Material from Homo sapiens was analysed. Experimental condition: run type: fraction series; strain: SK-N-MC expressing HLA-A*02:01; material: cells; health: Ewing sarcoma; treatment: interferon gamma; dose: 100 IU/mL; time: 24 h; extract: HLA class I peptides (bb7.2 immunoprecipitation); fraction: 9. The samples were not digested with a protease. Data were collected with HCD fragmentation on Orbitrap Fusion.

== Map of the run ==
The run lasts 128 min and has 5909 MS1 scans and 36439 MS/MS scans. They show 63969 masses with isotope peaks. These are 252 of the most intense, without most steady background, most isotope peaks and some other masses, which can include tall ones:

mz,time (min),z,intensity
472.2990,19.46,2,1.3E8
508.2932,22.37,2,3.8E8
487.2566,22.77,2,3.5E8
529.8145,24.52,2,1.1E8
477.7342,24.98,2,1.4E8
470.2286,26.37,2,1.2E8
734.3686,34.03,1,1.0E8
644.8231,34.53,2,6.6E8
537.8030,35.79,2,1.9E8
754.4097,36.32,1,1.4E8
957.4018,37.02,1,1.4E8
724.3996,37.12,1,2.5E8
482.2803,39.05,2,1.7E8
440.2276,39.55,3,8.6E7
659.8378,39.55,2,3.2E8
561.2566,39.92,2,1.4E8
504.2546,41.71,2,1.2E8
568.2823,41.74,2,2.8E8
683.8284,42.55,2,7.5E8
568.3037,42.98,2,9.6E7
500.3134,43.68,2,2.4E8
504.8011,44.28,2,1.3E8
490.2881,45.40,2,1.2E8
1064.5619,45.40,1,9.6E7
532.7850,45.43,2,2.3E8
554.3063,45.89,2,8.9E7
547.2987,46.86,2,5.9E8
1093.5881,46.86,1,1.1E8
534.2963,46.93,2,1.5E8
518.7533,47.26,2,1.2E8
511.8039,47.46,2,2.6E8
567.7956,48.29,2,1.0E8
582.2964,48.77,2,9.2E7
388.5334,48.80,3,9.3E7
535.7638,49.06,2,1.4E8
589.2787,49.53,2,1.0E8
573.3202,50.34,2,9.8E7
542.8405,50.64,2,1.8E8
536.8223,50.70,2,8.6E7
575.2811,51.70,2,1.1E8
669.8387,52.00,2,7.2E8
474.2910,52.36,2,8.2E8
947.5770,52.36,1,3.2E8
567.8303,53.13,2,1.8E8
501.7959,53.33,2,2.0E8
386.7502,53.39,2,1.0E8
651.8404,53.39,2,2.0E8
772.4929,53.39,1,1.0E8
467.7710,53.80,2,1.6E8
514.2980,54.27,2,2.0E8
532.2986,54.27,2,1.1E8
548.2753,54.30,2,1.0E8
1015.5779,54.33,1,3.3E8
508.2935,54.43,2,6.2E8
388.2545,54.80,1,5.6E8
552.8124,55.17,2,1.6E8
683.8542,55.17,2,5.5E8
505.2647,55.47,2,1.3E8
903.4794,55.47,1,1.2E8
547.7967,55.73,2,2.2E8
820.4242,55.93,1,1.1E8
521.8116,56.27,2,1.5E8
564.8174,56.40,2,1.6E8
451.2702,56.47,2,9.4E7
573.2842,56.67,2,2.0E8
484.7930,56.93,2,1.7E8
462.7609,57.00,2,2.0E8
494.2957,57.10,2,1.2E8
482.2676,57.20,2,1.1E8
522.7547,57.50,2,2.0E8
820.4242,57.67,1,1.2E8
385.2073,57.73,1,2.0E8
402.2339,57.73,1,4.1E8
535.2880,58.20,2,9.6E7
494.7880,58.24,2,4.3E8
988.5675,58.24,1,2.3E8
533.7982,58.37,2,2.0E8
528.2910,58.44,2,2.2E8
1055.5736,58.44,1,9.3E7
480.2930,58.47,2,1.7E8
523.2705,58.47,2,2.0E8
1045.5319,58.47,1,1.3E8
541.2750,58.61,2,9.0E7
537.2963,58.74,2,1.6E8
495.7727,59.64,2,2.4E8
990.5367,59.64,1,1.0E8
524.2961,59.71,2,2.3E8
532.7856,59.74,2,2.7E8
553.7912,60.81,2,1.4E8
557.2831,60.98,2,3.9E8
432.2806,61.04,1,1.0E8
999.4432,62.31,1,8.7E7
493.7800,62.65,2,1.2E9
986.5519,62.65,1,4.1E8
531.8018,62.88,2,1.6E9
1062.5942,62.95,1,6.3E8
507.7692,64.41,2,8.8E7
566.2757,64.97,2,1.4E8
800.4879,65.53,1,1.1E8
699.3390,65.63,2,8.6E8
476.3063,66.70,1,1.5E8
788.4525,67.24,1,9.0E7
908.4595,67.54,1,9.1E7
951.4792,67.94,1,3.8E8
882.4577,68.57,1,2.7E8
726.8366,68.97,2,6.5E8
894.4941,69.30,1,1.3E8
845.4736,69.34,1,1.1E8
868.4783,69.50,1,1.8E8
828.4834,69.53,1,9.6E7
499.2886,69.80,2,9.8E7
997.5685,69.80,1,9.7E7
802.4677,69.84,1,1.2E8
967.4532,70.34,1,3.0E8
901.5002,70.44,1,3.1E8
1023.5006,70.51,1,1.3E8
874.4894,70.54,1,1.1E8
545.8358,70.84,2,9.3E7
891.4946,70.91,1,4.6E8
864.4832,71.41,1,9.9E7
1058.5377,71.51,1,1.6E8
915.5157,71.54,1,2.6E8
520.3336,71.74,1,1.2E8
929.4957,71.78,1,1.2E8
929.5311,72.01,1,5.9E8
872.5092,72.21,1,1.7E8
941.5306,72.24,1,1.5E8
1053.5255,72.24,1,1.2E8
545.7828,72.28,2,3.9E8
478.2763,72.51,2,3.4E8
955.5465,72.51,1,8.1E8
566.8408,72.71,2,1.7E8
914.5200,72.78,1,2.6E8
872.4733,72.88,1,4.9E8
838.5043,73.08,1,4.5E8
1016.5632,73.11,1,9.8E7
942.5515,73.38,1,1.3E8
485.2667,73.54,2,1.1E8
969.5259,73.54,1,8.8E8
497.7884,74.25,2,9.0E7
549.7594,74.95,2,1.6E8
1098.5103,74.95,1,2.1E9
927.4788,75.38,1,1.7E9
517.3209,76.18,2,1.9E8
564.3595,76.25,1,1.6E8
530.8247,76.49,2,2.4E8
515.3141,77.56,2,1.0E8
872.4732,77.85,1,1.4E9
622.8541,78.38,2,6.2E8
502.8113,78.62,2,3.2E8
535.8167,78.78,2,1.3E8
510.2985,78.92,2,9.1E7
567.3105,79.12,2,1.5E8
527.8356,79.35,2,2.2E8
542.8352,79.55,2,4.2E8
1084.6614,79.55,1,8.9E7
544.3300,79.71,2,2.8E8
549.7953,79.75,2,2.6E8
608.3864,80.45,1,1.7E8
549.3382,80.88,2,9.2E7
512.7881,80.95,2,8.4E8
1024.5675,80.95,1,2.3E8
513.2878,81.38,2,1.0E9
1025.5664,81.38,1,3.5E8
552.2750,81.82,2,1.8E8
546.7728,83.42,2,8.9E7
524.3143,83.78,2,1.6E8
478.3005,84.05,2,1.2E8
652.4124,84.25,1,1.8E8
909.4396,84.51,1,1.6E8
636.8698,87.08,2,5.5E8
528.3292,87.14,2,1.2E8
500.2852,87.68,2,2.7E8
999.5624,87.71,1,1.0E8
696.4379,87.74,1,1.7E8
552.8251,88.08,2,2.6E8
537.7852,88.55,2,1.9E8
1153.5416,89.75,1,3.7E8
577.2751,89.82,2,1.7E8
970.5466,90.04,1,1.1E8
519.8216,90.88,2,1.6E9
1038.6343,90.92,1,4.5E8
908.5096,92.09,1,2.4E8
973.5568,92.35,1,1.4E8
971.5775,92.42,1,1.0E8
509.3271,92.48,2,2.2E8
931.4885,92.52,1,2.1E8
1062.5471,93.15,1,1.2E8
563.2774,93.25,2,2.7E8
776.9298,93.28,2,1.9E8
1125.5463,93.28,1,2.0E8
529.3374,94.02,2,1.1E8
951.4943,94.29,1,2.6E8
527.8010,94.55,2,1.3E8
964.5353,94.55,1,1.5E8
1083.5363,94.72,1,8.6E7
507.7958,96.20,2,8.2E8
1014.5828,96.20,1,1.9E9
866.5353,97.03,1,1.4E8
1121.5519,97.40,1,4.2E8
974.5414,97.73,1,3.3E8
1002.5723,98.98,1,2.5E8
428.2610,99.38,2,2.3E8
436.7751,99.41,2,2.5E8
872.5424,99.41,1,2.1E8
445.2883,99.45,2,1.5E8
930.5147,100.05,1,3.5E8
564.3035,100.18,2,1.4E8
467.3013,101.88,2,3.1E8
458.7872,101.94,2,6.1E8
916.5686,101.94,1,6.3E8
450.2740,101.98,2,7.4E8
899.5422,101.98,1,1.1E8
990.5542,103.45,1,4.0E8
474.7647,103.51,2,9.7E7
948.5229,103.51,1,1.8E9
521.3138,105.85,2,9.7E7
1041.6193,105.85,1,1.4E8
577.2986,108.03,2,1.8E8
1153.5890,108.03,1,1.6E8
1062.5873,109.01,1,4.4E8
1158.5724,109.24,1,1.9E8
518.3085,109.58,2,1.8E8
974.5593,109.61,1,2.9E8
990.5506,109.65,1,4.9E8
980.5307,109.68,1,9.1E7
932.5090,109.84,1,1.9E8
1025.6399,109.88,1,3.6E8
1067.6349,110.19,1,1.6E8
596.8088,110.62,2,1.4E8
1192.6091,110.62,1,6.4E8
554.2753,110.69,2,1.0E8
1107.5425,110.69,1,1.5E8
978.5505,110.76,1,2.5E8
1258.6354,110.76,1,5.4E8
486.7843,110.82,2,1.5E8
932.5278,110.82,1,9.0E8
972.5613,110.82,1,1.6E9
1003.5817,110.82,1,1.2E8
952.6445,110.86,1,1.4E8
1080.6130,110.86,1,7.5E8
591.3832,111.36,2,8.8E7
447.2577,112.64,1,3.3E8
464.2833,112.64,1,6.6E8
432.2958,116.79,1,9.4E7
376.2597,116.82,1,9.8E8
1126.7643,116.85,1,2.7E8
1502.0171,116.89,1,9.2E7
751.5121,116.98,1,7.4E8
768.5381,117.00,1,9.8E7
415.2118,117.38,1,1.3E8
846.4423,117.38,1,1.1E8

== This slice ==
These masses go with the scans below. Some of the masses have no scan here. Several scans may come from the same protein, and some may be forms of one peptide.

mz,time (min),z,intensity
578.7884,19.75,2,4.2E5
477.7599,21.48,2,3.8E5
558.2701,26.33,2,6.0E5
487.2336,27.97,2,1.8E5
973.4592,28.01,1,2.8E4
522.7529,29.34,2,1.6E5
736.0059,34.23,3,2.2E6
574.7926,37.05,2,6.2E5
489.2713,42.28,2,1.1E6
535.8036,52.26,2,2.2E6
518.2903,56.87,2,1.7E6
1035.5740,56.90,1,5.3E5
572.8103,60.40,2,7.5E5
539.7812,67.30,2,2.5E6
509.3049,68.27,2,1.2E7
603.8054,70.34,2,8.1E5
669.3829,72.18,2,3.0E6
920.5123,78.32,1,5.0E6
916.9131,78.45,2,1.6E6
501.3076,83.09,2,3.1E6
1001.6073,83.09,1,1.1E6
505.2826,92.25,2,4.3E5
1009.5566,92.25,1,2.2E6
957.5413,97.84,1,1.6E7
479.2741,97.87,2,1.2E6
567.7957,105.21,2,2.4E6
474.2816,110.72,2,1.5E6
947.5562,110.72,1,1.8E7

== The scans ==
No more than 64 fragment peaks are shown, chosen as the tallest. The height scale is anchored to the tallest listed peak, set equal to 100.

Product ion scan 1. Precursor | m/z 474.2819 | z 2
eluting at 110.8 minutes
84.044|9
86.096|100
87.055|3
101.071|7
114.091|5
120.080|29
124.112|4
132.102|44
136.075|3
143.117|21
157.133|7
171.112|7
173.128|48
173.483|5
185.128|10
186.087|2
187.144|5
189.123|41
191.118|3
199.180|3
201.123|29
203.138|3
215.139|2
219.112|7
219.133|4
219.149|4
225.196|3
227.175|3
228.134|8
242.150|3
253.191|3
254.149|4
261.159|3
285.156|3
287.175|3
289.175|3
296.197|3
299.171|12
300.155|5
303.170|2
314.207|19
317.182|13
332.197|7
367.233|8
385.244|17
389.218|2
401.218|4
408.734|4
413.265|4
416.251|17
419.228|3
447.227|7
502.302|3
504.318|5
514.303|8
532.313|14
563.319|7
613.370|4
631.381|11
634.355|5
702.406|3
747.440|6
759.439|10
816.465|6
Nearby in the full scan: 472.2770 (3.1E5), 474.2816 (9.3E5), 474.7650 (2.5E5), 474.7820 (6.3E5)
Peak assignments: 132.102 = y1, 189.123 = y2, 317.182 = y3, 416.251 = y4, 563.319 = y5, 634.355 = y6, 747.440 = y7, 201.123 = b2, 314.207 = b3, 385.244 = b4, 532.313 = b5, 631.381 = b6, 759.439 = b7, 816.465 = b8, 114.091 = y1-H2O, 171.112 = y2-H2O, 299.171 = y3-H2O, 300.155 = y3-NH3, 296.197 = b3-H2O, 367.233 = b4-H2O, 514.303 = b5-H2O, 613.370 = b6-H2O, 173.128 = a2, 504.318 = a5, 157.133 = internal LA-CO, 185.128 = internal LA, 186.087 = internal QG, 191.118 = internal AF-CO, 199.180 = internal LL-CO, 219.112 = internal AF, 227.175 = internal LL, 228.134 = internal VQ, 285.156 = internal VQG, 332.197 = internal LAF, 84.044 = Imm-Q-NH3, 86.096 = Imm-L/I, 101.071 = Imm-Q, 120.080 = Imm-F
Ranked matches:
1. SLLAFVQGL, 99%

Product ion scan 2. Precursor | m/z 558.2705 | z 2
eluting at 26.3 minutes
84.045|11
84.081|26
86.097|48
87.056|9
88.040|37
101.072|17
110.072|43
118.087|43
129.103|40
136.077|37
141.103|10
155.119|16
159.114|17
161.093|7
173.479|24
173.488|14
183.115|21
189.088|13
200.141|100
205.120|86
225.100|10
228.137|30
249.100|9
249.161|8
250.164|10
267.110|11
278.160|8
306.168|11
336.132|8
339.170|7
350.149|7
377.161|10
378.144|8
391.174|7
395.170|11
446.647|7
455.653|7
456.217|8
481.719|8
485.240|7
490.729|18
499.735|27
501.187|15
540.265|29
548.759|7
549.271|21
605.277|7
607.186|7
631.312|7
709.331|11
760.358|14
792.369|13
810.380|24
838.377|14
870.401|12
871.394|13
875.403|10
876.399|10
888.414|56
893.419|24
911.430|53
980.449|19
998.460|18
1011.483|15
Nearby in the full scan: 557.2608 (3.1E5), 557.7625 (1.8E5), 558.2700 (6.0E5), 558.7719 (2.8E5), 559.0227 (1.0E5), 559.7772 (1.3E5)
Peak assignments: 118.087 = y1, 205.120 = y2, 306.168 = y3, 631.312 = y6, 760.358 = y7, 888.414 = y8, 228.137 = b2, 485.240 = b4, 709.331 = b6, 810.380 = b7, 911.430 = b8, 456.217 = b8++, 998.460 = b9, 499.735 = b9++, 870.401 = y8-H2O, 871.394 = y8-NH3, 339.170 = b3-NH3, 605.277 = b5-NH3, 792.369 = b7-H2O, 893.419 = b8-H2O, 980.449 = b9-H2O, 490.729 = b9-H2O++, 87.056 = a1, 200.141 = a2, 549.271 = p-H2O++, 161.093 = internal ST-CO, 189.088 = internal ST, 225.100 = internal HS, 249.100 = internal EH-H2O, 267.110 = internal EH, 377.161 = internal QEH-H2O, 395.170 = internal QEH, 84.045 = Imm-E-H2O, 86.097 = Imm-L/I, 101.072 = Imm-Q, 110.072 = Imm-H
Ranked matches:
1. NLQEHSTTSV, 99%

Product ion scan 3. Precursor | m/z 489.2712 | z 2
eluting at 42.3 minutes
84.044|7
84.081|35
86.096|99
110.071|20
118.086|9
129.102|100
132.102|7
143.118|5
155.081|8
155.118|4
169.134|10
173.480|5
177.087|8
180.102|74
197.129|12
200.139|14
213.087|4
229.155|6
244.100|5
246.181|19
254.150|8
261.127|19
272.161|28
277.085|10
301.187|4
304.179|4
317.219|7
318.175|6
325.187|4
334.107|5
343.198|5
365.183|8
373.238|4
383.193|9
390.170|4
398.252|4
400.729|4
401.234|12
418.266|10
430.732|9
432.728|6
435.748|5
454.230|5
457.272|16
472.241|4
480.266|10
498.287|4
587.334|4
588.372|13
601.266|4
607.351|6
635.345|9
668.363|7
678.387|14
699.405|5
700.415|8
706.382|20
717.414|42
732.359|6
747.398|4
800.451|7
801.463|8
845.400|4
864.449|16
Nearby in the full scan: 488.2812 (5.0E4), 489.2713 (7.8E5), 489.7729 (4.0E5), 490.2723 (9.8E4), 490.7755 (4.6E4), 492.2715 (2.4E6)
Peak assignments: 118.086 = y1, 246.181 = y2, 317.219 = y3, 418.266 = y4, 588.372 = y6, 717.414 = y7, 864.449 = y8, 432.728 = y8++, 261.127 = b2, 390.170 = b3, 732.359 = b7, 430.732 = b8++, 229.155 = y2-NH3, 699.405 = y7-H2O, 800.451 = y8-CH4SO, 400.729 = y8-CH4SO++, 197.129 = b2-CH4SO, 383.193 = b4-CH4SO, 668.363 = b7-CH4SO, 457.272 = p-CH4SO++, 480.266 = p-H2O++, 301.187 = internal TAK, 334.107 = internal M(ox)EG, 84.044 = Imm-E-H2O, 84.081 = Imm-K-NH3, 86.096 = Imm-L/I
Ranked matches:
1. LM(ox)EGLTAKV, 99%
Apparently also in the isolation window: RMLPHAPGV [z=2] - 272.161 = y3, 343.198 = y4, 401.234 = b3, 498.287 = b4, 635.345 = b5, 706.382 = b6

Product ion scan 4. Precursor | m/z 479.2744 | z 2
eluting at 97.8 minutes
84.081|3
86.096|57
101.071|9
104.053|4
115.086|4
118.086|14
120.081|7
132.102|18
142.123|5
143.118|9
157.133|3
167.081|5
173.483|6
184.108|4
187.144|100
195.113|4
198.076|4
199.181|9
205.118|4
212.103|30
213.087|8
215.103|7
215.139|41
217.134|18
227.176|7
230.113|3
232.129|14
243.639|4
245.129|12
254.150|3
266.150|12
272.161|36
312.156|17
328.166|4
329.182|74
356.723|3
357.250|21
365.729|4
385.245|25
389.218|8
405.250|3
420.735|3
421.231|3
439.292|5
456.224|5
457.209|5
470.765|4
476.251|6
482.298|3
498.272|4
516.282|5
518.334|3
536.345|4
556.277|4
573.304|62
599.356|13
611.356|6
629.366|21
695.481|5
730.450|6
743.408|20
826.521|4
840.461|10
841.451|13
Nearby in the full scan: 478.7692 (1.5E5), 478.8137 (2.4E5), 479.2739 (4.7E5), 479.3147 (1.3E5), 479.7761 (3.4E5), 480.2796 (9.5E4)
Peak assignments: 118.086 = y1, 232.129 = y2, 329.182 = y3, 476.251 = y4, 573.304 = y5, 743.408 = y7, 215.139 = b2, 272.161 = b3, 385.245 = b4, 482.298 = b5, 629.366 = b6, 840.461 = b8, 215.103 = y2-NH3, 312.156 = y3-NH3, 556.277 = y5-NH3, 254.150 = b3-H2O, 611.356 = b6-H2O, 187.144 = a2, 357.250 = a4, 470.765 = p-NH3++, 184.108 = internal PN-CO, 212.103 = internal PN, 217.134 = internal PF-CO, 245.129 = internal PF, 456.224 = internal PFPN, 86.096 = Imm-L/I, 120.081 = Imm-F
Ranked matches:
1. TIGIPFPNV, 99%

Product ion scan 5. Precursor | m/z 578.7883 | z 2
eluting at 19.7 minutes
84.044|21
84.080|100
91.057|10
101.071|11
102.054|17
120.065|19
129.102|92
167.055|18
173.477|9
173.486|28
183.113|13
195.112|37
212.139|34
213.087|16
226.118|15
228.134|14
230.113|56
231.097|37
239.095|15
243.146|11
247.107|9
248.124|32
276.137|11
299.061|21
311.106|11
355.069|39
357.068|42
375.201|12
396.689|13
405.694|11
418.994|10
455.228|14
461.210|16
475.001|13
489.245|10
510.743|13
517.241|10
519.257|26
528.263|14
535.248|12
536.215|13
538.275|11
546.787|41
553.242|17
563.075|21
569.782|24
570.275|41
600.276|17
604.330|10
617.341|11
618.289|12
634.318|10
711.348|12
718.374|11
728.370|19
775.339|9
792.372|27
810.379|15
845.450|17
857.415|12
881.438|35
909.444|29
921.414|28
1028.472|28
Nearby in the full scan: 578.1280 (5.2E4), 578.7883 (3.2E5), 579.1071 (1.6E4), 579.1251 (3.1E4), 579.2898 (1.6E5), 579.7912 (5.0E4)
Peak assignments: 120.065 = y1, 248.124 = y2, 604.330 = y5, 718.374 = y6, 881.438 = y7, 1028.472 = y8, 276.137 = b2, 553.242 = b4, 810.379 = b6, 405.694 = b6++, 909.444 = b7, 455.228 = b7++, 519.257 = b8++, 102.054 = y1-H2O, 230.113 = y2-H2O, 231.097 = y2-NH3, 212.139 = b2-CH4SO, 375.201 = b3-CH4SO, 489.245 = b4-CH4SO, 536.215 = b4-NH3, 617.341 = b5-CH4SO, 792.372 = b6-H2O, 396.689 = b6-H2O++, 845.450 = b7-CH4SO, 510.743 = b8-NH3++, 546.787 = p-CH4SO++, 569.782 = p-H2O++, 570.275 = p-NH3++, 535.248 = internal YNKE, 84.044 = Imm-E-H2O, 84.080 = Imm-K-NH3, 101.071 = Imm-Q
Ranked matches:
1. KM(ox)YNKEVQT, 99%

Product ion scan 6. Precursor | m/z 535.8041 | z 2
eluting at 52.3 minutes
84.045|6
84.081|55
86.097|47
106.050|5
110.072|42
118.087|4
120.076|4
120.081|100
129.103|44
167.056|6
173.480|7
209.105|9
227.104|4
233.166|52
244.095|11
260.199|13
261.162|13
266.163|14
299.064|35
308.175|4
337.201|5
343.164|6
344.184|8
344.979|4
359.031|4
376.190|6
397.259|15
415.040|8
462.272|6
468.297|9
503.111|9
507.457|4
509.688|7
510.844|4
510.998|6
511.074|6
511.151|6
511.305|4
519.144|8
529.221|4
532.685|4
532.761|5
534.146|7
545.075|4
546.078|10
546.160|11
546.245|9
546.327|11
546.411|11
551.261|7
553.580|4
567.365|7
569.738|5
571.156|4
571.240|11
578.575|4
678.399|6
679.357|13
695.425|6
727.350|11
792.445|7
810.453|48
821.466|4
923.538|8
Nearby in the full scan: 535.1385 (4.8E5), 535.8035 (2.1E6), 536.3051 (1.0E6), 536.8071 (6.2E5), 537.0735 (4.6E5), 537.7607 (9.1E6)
Peak assignments: 260.199 = y2, 397.259 = y3, 468.297 = y4, 567.365 = y5, 695.425 = y6, 810.453 = y7, 923.538 = y8, 462.272 = y8++, 261.162 = b2, 376.190 = b3, 678.399 = y6-NH3, 792.445 = y7-H2O, 233.166 = a2, 209.105 = internal AH, 244.095 = internal DQ, 266.163 = internal HK, 308.175 = internal VAH, 337.201 = internal AHK, 343.164 = internal DQV, 84.045 = Imm-Q-NH3, 84.081 = Imm-K-NH3, 86.097 = Imm-L/I, 110.072 = Imm-H, 120.081 = Imm-F
Ranked matches:
1. FLDQVAHKL, 99%

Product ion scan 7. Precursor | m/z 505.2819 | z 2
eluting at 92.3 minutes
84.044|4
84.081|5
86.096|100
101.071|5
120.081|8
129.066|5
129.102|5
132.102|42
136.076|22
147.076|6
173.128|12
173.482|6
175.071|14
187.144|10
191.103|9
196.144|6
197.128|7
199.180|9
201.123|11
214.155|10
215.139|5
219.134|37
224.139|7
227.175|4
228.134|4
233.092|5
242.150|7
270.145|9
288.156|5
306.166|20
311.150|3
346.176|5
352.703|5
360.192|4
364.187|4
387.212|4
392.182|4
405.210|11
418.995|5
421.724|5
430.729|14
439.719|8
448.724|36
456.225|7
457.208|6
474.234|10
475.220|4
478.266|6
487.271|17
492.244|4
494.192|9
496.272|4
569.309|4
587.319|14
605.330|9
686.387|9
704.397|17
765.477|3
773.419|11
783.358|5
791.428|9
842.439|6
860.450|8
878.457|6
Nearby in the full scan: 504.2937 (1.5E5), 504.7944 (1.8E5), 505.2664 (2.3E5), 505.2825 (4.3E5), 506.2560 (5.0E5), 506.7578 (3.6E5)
Peak assignments: 132.102 = y1, 219.134 = y2, 306.166 = y3, 242.150 = b2, 405.210 = b3, 492.244 = b4, 605.330 = b5, 704.397 = b6, 791.428 = b7, 878.457 = b8, 201.123 = y2-H2O, 288.156 = y3-H2O, 224.139 = b2-H2O, 474.234 = b4-H2O, 475.220 = b4-NH3, 587.319 = b5-H2O, 686.387 = b6-H2O, 773.419 = b7-H2O, 860.450 = b8-H2O, 101.071 = a1, 214.155 = a2, 496.272 = p-H2O++, 147.076 = internal SS-CO, 175.071 = internal SS, 346.176 = internal LYS-H2O, 364.187 = internal LYS, 84.044 = Imm-Q-NH3, 86.096 = Imm-L/I, 136.076 = Imm-Y
Ranked matches:
1. QLYSIVSSL, 99%

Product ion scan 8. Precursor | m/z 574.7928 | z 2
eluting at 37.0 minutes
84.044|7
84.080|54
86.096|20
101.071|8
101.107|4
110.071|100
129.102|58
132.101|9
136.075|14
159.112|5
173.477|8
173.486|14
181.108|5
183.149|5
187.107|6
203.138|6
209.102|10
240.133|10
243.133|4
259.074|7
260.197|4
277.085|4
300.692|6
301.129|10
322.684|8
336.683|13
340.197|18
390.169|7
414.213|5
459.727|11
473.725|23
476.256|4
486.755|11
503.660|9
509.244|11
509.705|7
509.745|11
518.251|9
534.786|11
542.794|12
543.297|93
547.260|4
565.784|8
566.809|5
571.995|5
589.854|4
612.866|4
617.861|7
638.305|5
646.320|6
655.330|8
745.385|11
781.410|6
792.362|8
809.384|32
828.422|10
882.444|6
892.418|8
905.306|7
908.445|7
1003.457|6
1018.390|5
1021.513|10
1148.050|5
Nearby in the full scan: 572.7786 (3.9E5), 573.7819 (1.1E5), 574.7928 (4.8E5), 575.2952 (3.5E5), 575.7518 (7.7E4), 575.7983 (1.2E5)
Peak assignments: 132.101 = y1, 203.138 = y2, 340.197 = y3, 745.385 = y6, 892.418 = y7, 646.320 = b5, 809.384 = b6, 473.725 = b7++, 509.244 = b8++, 828.422 = y7-CH4SO, 1003.457 = y8-NH3, 240.133 = b2-NH3, 792.362 = b6-NH3, 882.444 = b7-CH4SO, 101.107 = a1, 542.794 = p-CH4SO++, 565.784 = p-H2O++, 390.169 = internal M(ox)EL, 414.213 = internal LYH, 84.044 = Imm-E-H2O, 84.080 = Imm-K-NH3, 86.096 = Imm-L/I, 101.071 = Imm-Q, 110.071 = Imm-H, 136.075 = Imm-Y, 509.745 = b8++ isotope
Ranked matches:
1. KQM(ox)ELYHAL, 99%

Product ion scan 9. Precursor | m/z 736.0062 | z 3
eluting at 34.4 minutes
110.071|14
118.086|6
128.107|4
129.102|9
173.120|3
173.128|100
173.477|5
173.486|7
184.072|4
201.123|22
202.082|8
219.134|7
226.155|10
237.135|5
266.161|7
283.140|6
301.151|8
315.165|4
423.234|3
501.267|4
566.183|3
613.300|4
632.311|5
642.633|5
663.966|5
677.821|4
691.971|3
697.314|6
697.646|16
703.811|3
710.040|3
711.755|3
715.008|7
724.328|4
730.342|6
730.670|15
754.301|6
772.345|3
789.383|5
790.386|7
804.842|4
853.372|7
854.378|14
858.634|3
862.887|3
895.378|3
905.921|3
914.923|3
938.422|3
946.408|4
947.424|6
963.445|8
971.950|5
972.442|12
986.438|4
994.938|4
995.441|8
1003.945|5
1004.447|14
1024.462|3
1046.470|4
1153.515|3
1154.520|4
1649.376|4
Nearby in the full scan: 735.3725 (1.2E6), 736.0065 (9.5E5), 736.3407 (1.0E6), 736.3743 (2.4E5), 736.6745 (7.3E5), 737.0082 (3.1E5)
Peak assignments: none made
Ranked matches: no reliable match

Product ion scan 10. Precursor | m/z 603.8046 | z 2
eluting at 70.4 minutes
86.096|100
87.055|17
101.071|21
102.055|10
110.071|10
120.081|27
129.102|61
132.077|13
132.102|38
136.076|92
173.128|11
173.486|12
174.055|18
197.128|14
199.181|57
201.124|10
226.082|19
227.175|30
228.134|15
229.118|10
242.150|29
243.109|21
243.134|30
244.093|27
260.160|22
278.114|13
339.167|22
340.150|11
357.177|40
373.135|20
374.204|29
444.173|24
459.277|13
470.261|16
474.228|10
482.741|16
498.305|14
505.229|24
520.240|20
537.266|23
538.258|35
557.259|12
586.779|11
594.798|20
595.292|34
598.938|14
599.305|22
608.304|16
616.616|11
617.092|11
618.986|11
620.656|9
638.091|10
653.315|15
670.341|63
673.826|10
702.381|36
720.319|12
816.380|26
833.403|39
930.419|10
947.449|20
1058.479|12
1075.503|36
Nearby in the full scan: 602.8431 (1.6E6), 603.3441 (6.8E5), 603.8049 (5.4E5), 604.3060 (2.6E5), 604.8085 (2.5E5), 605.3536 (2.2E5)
Peak assignments: 132.102 = y1, 260.160 = y2, 374.204 = y3, 537.266 = y4, 608.304 = y5, 227.175 = b2, 470.261 = b4, 599.305 = b5, 670.341 = b6, 833.403 = b7, 947.449 = b8, 1075.503 = b9, 242.150 = y2-H2O, 243.134 = y2-NH3, 357.177 = y3-NH3, 520.240 = y4-NH3, 720.319 = y6-NH3, 653.315 = b6-NH3, 816.380 = b7-NH3, 930.419 = b8-NH3, 1058.479 = b9-NH3, 199.181 = a2, 594.798 = p-H2O++, 595.292 = p-NH3++, 226.082 = internal NE-H2O, 228.134 = internal LN, 243.109 = internal NQ, 244.093 = internal NE, 278.114 = internal YN, 373.135 = internal NEE, 444.173 = internal NEEA, 86.096 = Imm-L/I, 87.055 = Imm-N, 101.071 = Imm-Q, 102.055 = Imm-E, 136.076 = Imm-Y
Ranked matches:
1. LLNEEAYNQL, 99%

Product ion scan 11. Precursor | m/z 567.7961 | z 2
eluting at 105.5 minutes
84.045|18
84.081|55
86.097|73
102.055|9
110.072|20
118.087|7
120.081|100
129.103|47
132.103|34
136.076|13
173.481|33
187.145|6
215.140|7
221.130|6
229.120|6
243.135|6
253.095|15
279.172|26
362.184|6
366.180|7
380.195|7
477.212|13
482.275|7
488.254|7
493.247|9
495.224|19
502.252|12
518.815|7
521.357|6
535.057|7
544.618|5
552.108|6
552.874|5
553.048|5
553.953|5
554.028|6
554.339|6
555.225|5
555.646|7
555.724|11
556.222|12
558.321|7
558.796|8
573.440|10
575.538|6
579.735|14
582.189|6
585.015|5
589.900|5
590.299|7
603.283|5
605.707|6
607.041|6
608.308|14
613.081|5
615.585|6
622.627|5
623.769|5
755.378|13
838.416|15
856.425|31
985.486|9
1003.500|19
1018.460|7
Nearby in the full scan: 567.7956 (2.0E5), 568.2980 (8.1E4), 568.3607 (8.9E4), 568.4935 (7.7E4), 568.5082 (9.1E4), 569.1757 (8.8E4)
Peak assignments: 132.103 = y1, 279.172 = y2, 243.135 = b2, 380.195 = b3, 495.224 = b4, 608.308 = b5, 755.378 = b6, 856.425 = b7, 1003.500 = b8, 502.252 = b8++, 362.184 = b3-H2O, 477.212 = b4-H2O, 590.299 = b5-H2O, 838.416 = b7-H2O, 985.486 = b8-H2O, 493.247 = b8-H2O++, 102.055 = a1, 215.140 = a2, 558.796 = p-H2O++, 229.120 = internal DI, 253.095 = internal HD, 366.180 = internal LHD, 84.045 = Imm-E-H2O, 86.097 = Imm-L/I, 110.072 = Imm-H, 120.081 = Imm-F
Ranked matches:
1. ELHDIFTFL, 99%

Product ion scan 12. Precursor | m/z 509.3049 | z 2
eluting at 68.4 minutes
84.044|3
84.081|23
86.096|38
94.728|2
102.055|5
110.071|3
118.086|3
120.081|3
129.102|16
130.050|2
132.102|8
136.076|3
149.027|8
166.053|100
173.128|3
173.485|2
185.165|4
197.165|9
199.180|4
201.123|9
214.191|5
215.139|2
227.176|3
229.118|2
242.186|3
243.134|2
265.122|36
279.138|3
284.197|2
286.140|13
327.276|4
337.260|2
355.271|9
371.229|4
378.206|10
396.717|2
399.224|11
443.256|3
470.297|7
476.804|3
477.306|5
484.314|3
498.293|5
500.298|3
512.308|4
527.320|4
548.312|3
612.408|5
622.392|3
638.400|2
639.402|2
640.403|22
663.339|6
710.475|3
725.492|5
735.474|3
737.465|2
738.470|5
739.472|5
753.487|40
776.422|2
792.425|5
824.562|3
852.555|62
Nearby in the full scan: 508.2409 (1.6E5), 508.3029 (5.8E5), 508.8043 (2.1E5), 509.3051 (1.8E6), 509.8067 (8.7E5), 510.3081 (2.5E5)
Peak assignments: 166.053 = y1, 265.122 = y2, 378.206 = y3, 548.312 = y5, 663.339 = y6, 776.422 = y7, 242.186 = b2, 355.271 = b3, 470.297 = b4, 527.320 = b5, 640.403 = b6, 753.487 = b7, 852.555 = b8, 102.055 = y1-CH4SO, 201.123 = y2-CH4SO, 484.314 = y5-CH4SO, 337.260 = b3-H2O, 622.392 = b6-H2O, 735.474 = b7-H2O, 214.191 = a2, 327.276 = a3, 612.408 = a6, 725.492 = a7, 824.562 = a8, 477.306 = p-CH4SO++, 500.298 = p-H2O++, 199.180 = internal II-CO, 227.176 = internal II, 229.118 = internal ID, 284.197 = internal GLL, 286.140 = internal IDG, 399.224 = internal IIDG, 84.081 = Imm-K-NH3, 86.096 = Imm-L/I
Ranked matches:
1. KIIDGLLVM(ox), 99%

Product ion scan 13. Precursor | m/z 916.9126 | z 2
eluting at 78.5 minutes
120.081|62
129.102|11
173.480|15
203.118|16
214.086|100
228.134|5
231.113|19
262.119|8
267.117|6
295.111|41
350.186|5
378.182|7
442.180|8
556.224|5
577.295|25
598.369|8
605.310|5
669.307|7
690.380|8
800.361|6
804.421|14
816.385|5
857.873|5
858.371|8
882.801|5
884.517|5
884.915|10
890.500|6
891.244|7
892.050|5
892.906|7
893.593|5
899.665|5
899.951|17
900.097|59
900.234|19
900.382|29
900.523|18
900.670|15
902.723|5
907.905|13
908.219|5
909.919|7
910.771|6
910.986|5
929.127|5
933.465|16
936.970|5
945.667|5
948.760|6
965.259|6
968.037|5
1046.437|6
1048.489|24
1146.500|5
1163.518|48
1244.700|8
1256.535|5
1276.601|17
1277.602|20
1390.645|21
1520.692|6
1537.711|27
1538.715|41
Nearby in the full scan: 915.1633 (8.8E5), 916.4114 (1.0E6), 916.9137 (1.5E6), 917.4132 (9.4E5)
Peak assignments: none made
Ranked matches: no reliable match

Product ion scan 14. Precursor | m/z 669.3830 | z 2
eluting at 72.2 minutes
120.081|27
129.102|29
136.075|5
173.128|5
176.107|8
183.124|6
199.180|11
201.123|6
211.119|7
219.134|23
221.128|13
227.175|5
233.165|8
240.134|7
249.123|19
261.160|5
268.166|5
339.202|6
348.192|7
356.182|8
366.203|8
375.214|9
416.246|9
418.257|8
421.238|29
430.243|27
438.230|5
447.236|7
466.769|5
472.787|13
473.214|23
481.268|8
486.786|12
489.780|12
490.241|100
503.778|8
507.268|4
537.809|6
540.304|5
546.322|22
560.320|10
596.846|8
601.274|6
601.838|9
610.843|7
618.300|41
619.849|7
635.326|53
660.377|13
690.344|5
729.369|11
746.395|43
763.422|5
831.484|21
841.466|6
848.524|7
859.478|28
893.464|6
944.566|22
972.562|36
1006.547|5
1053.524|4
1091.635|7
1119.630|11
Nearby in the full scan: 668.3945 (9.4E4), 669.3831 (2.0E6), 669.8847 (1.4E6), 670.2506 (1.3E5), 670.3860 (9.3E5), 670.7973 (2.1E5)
Peak assignments: 219.134 = y2, 366.203 = y3, 848.524 = y7, 375.214 = b3, 490.241 = b4, 618.300 = b5, 746.395 = b6, 859.478 = b7, 430.243 = b7++, 972.562 = b8, 486.786 = b8++, 1119.630 = b9, 560.320 = b9++, 610.843 = b10++, 201.123 = y2-H2O, 348.192 = y3-H2O, 211.119 = b2-NH3, 473.214 = b4-NH3, 601.274 = b5-NH3, 729.369 = b6-NH3, 841.466 = b7-H2O, 421.238 = b7-H2O++, 601.838 = b10-H2O++, 831.484 = a7, 944.566 = a8, 1091.635 = a9, 660.377 = p-H2O++, 199.180 = internal LI-CO, 221.128 = internal FT-CO, 227.175 = internal LI, 233.165 = internal IF-CO, 249.123 = internal FT, 261.160 = internal IF, 120.081 = Imm-F
Ranked matches:
1. RAFDQKLIFTV, 99%

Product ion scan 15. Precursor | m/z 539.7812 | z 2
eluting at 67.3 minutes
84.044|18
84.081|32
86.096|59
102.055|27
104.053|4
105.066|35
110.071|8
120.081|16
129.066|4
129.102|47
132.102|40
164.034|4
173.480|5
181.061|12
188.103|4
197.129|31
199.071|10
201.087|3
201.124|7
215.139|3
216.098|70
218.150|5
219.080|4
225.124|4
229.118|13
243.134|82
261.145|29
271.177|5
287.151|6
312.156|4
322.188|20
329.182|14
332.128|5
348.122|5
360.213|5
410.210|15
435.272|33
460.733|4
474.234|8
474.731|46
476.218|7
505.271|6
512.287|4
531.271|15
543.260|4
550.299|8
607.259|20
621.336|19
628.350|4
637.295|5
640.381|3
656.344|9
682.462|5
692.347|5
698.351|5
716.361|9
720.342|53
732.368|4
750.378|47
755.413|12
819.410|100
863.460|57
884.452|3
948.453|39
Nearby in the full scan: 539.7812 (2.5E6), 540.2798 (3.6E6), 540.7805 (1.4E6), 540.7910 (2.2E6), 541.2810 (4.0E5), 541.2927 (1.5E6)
Peak assignments: 132.102 = y1, 435.272 = y3, 550.299 = y4, 621.336 = y5, 750.378 = y6, 863.460 = y7, 216.098 = b2, 329.182 = b3, 474.234 = b8++, 271.177 = y2-NH3, 732.368 = y6-H2O, 199.071 = b2-NH3, 312.156 = b3-NH3, 188.103 = a2, 531.271 = p-NH3++, 84.044 = Imm-E-H2O, 86.096 = Imm-L/I, 102.055 = Imm-E, 120.081 = Imm-F
Ranked matches:
1. SQIEADFRL, 99%
Apparently also in the isolation window: KM(ox)AEMLVEL [z=2] - 261.145 = y2, 360.213 = y3, 476.218 = b4, 607.259 = b5, 720.342 = b6, 819.410 = b7, 948.453 = b8

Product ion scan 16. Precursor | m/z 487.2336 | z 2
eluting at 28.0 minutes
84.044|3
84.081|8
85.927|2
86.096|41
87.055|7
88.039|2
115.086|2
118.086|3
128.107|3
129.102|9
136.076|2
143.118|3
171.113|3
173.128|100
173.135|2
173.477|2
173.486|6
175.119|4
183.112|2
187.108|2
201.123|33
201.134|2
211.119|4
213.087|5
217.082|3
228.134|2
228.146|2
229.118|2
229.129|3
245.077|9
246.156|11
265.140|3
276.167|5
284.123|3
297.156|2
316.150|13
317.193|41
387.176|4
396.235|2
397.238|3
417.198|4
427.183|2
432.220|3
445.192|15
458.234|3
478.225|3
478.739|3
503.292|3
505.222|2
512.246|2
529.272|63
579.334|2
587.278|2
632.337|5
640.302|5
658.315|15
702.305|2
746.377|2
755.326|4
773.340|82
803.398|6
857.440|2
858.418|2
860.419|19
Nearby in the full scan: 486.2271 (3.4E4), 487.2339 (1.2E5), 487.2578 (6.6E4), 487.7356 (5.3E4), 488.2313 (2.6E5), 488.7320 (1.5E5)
Peak assignments: 246.156 = y2, 317.193 = y3, 432.220 = y4, 529.272 = y5, 265.140 = y5++, 658.315 = y6, 773.340 = y7, 387.176 = y7++, 201.123 = b2, 316.150 = b3, 445.192 = b4, 228.146 = y2-H2O, 229.129 = y2-NH3, 512.246 = y5-NH3, 640.302 = y6-H2O, 755.326 = y7-H2O, 183.112 = b2-H2O, 427.183 = b4-H2O, 173.128 = a2, 417.198 = a4, 478.225 = p-H2O++, 213.087 = internal PD, 217.082 = internal DE-CO, 229.118 = internal LD, 245.077 = internal DE, 284.123 = internal PDA, 84.044 = Imm-E-H2O, 86.096 = Imm-L/I, 88.039 = Imm-D
Ranked matches:
1. SLDEPDARA, 99%

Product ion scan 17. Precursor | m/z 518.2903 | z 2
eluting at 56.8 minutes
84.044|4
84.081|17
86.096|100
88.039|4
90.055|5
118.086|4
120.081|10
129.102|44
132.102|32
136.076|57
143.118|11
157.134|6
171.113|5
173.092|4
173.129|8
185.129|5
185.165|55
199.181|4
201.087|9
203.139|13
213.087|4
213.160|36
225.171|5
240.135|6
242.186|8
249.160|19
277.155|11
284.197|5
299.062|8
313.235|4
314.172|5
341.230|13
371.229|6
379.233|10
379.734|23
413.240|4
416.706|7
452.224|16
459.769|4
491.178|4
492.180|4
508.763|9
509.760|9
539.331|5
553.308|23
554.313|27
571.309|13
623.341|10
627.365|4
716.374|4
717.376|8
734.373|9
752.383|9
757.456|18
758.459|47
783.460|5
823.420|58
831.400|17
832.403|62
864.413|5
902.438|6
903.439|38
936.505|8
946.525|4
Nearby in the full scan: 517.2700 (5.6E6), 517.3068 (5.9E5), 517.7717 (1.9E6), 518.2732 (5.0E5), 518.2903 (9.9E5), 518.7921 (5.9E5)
Peak assignments: 90.055 = y1, 623.341 = y5, 752.383 = y6, 823.420 = y7, 936.505 = y8, 213.160 = b2, 284.197 = b3, 413.240 = b4, 783.460 = b7, 946.525 = b8, 734.373 = y6-H2O, 185.165 = a2, 314.172 = internal LAE, 371.229 = internal ELK, 84.044 = Imm-E-H2O, 84.081 = Imm-K-NH3, 86.096 = Imm-L/I, 136.076 = Imm-Y
Ranked matches:
1. VLAELKEYA, 98%

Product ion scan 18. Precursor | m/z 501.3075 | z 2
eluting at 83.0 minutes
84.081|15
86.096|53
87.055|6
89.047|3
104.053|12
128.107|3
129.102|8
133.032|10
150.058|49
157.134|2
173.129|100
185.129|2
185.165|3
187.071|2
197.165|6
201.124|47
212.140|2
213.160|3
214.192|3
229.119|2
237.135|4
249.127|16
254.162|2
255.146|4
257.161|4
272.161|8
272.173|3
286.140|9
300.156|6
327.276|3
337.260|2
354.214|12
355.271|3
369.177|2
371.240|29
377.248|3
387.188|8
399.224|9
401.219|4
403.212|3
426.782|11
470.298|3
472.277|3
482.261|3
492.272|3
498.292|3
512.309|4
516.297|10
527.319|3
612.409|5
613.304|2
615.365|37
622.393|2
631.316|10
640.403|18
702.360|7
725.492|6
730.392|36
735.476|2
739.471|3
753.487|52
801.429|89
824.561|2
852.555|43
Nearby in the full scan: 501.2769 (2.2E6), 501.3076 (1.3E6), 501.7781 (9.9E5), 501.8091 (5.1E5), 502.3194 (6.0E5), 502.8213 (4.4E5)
Relative to scan 12, this peptide measures about 15.99 Da lighter. The peaks in common include scan 12's b3, b4, b5, b6, b7 and b8. Shifted by that mass: that scan's y1 to 150.058, y2 to 249.127.
Peak assignments: 150.058 = y1, 249.127 = y2, 355.271 = b3, 470.298 = b4, 527.319 = b5, 640.403 = b6, 753.487 = b7, 377.248 = b7++, 852.555 = b8, 426.782 = b8++, 337.260 = b3-H2O, 622.393 = b6-H2O, 735.476 = b7-H2O, 214.192 = a2, 327.276 = a3, 612.409 = a6, 725.492 = a7, 824.561 = a8, 286.140 = internal IDG, 399.224 = internal IIDG, 84.081 = Imm-K-NH3, 86.096 = Imm-L/I, 104.053 = Imm-M
Ranked matches:
1. KIIDGLLVM, 99%

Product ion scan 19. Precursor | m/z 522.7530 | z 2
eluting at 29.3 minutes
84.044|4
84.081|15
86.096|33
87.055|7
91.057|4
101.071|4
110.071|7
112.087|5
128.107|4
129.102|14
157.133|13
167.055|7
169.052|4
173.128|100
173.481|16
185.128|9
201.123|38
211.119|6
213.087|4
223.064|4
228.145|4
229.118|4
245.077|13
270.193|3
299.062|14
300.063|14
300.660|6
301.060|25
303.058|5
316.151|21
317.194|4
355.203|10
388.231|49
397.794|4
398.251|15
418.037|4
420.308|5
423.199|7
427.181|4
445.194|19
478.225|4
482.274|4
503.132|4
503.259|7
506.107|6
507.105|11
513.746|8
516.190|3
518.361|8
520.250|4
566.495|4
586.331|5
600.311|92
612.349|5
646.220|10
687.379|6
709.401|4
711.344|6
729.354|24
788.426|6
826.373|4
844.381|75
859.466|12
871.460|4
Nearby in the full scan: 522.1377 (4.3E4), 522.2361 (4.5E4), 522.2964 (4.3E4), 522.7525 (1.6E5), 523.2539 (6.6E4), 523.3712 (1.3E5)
Relative to scan 16, this peptide measures about 71.04 Da heavier. Shared peaks include that scan's b2, b3 and b4. Shifted by that mass, divided by the ion's charge: that scan's y2 to 317.194 (y3 here), y3 to 388.231 (y4 here), y4 to 503.259 (y5 here), y5 to 600.311 (y6 here), y5++ to 300.660 (y6++ here).
Peak assignments: 317.194 = y3, 388.231 = y4, 503.259 = y5, 600.311 = y6, 300.660 = y6++, 729.354 = y7, 844.381 = y8, 201.123 = b2, 316.151 = b3, 445.194 = b4, 478.225 = b9++, 711.344 = y7-H2O, 826.373 = y8-H2O, 427.181 = b4-H2O, 173.128 = a2, 513.746 = p-H2O++, 213.087 = internal PD, 228.145 = internal AR, 229.118 = internal LD, 245.077 = internal DE, 84.044 = Imm-E-H2O, 86.096 = Imm-L/I, 112.087 = Imm-R-NH3
Ranked matches:
1. SLDEPDARAA, 99%

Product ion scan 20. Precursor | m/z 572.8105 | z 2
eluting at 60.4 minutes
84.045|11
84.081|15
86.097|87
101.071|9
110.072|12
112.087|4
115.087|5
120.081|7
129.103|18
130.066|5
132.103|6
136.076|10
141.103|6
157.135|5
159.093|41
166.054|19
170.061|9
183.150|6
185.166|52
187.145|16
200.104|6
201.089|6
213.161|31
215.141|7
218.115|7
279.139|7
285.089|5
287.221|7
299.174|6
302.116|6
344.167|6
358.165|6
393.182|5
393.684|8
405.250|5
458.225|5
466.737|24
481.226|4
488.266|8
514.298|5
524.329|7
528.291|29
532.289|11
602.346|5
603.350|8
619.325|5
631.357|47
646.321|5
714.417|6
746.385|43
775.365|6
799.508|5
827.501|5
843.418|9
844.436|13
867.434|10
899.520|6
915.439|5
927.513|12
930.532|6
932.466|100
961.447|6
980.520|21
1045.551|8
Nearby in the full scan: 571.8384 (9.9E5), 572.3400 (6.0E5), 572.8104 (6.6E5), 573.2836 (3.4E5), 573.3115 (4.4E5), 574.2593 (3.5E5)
Peak assignments: 218.115 = y2, 532.289 = y5, 631.357 = y6, 746.385 = y7, 932.466 = y8, 466.737 = y8++, 1045.551 = y9, 213.161 = b2, 927.513 = b8, 528.291 = b9++, 200.104 = y2-H2O, 201.089 = y2-NH3, 915.439 = y8-NH3, 458.225 = y8-NH3++, 185.166 = a2, 899.520 = a8, 302.116 = internal WD, 84.045 = Imm-Q-NH3, 86.097 = Imm-L/I, 101.071 = Imm-Q, 112.087 = Imm-R-NH3, 159.093 = Imm-W
Ranked matches:
1. VLWDVRSAQA, 99%

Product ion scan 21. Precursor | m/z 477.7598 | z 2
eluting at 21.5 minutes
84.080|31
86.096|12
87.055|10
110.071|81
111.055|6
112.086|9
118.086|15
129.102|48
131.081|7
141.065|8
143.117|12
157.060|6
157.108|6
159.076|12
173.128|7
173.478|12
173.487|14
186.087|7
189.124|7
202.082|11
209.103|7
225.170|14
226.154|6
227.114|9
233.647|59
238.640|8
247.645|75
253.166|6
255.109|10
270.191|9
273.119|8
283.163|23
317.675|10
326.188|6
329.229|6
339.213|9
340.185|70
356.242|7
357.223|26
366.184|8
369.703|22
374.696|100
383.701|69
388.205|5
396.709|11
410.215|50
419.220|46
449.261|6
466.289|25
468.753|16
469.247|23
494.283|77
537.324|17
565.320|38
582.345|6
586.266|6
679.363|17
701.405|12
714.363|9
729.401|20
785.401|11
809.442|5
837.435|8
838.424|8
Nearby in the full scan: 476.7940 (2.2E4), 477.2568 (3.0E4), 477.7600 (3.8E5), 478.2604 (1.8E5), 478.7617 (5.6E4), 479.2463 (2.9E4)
Peak assignments: 118.086 = y1, 189.124 = y2, 270.191 = b2, 357.223 = b3, 494.283 = b4, 247.645 = b4++, 565.320 = b5, 283.163 = b5++, 679.363 = b6, 340.185 = b6++, 383.701 = b7++, 837.435 = b8, 419.220 = b8++, 253.166 = b2-NH3, 339.213 = b3-H2O, 238.640 = b4-H2O++, 374.696 = b7-H2O++, 410.215 = b8-H2O++, 329.229 = a3, 466.289 = a4, 537.324 = a5, 809.442 = a8, 468.753 = p-H2O++, 469.247 = p-NH3++, 131.081 = internal SA-CO, 141.065 = internal SA-H2O, 159.076 = internal SA, 186.087 = internal AN, 202.082 = internal NS, 209.103 = internal HA, 255.109 = internal ANS-H2O, 273.119 = internal ANS, 86.096 = Imm-L/I, 87.055 = Imm-N, 110.071 = Imm-H, 112.086 = Imm-R-NH3
Ranked matches:
1. RLSHANSAV, 99%

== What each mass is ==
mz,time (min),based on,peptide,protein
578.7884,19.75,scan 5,KM(ox)YNKEVQT,RSBN1
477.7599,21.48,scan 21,RLSHANSAV,AP2B1 (or a close relative)
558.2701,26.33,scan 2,NLQEHSTTSV,RSBN1
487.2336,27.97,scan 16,SLDEPDARA,AP2B1
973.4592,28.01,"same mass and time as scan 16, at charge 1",SLDEPDARA,AP2B1
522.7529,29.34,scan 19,SLDEPDARAA,AP2B1
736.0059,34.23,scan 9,not assigned,-
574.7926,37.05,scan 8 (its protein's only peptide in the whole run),KQM(ox)ELYHAL,ALG6 (rests on one peptide)
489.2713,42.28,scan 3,LM(ox)EGLTAKV,TOP1
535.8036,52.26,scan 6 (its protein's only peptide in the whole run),FLDQVAHKL,MRPL16 (rests on one peptide)
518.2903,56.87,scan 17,VLAELKEYA,AP2B1 (or a close relative)
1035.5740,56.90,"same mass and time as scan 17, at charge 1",VLAELKEYA,AP2B1 (or a close relative)
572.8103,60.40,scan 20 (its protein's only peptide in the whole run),VLWDVRSAQA,DCAF1 (rests on one peptide)
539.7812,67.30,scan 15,SQIEADFRL,TOP1
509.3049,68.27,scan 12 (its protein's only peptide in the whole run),KIIDGLLVM(ox),PPIH (rests on one peptide)
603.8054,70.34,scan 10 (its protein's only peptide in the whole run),LLNEEAYNQL,HEATR5A (rests on one peptide)
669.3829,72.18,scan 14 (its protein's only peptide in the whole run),RAFDQKLIFTV,DTX3L (rests on one peptide)
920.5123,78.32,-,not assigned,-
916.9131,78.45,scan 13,not assigned,-
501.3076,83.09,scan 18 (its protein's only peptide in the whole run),KIIDGLLVM,PPIH (rests on one peptide)
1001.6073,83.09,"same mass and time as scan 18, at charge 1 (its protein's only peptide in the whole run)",KIIDGLLVM,PPIH (rests on one peptide)
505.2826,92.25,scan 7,QLYSIVSSL,ANKRD52
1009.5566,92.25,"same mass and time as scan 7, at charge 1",QLYSIVSSL,ANKRD52
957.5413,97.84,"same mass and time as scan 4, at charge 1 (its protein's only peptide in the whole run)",TIGIPFPNV,BRIP1 (rests on one peptide)
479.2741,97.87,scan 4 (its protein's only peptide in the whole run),TIGIPFPNV,BRIP1 (rests on one peptide)
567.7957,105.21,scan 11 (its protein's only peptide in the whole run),ELHDIFTFL,STX4 (rests on one peptide)
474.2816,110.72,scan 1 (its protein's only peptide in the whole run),SLLAFVQGL,SLC49A4 (rests on one peptide)
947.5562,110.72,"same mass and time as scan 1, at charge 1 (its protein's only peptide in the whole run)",SLLAFVQGL,SLC49A4 (rests on one peptide)

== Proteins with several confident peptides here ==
- Scans 2 and 5: 2 peptides of Lysine-specific demethylase 9 (RSBN1, Q5VWQ0). These scans cover residues 272-280 and 793-802 of its 802 residues.
- Scans 3 and 15: 2 peptides of DNA topoisomerase 1 (TOP1, P11387). These scans cover residues 10-18 and 580-588 of its 765 residues.
- Scans 16, 17, 19 and 21: 4 peptides of AP-2 complex subunit beta (AP2B1, P63010). These scans cover residues 247-255, 354-362 and 438-447 of its 937 residues. 2 of the peptides could also come from a close relative.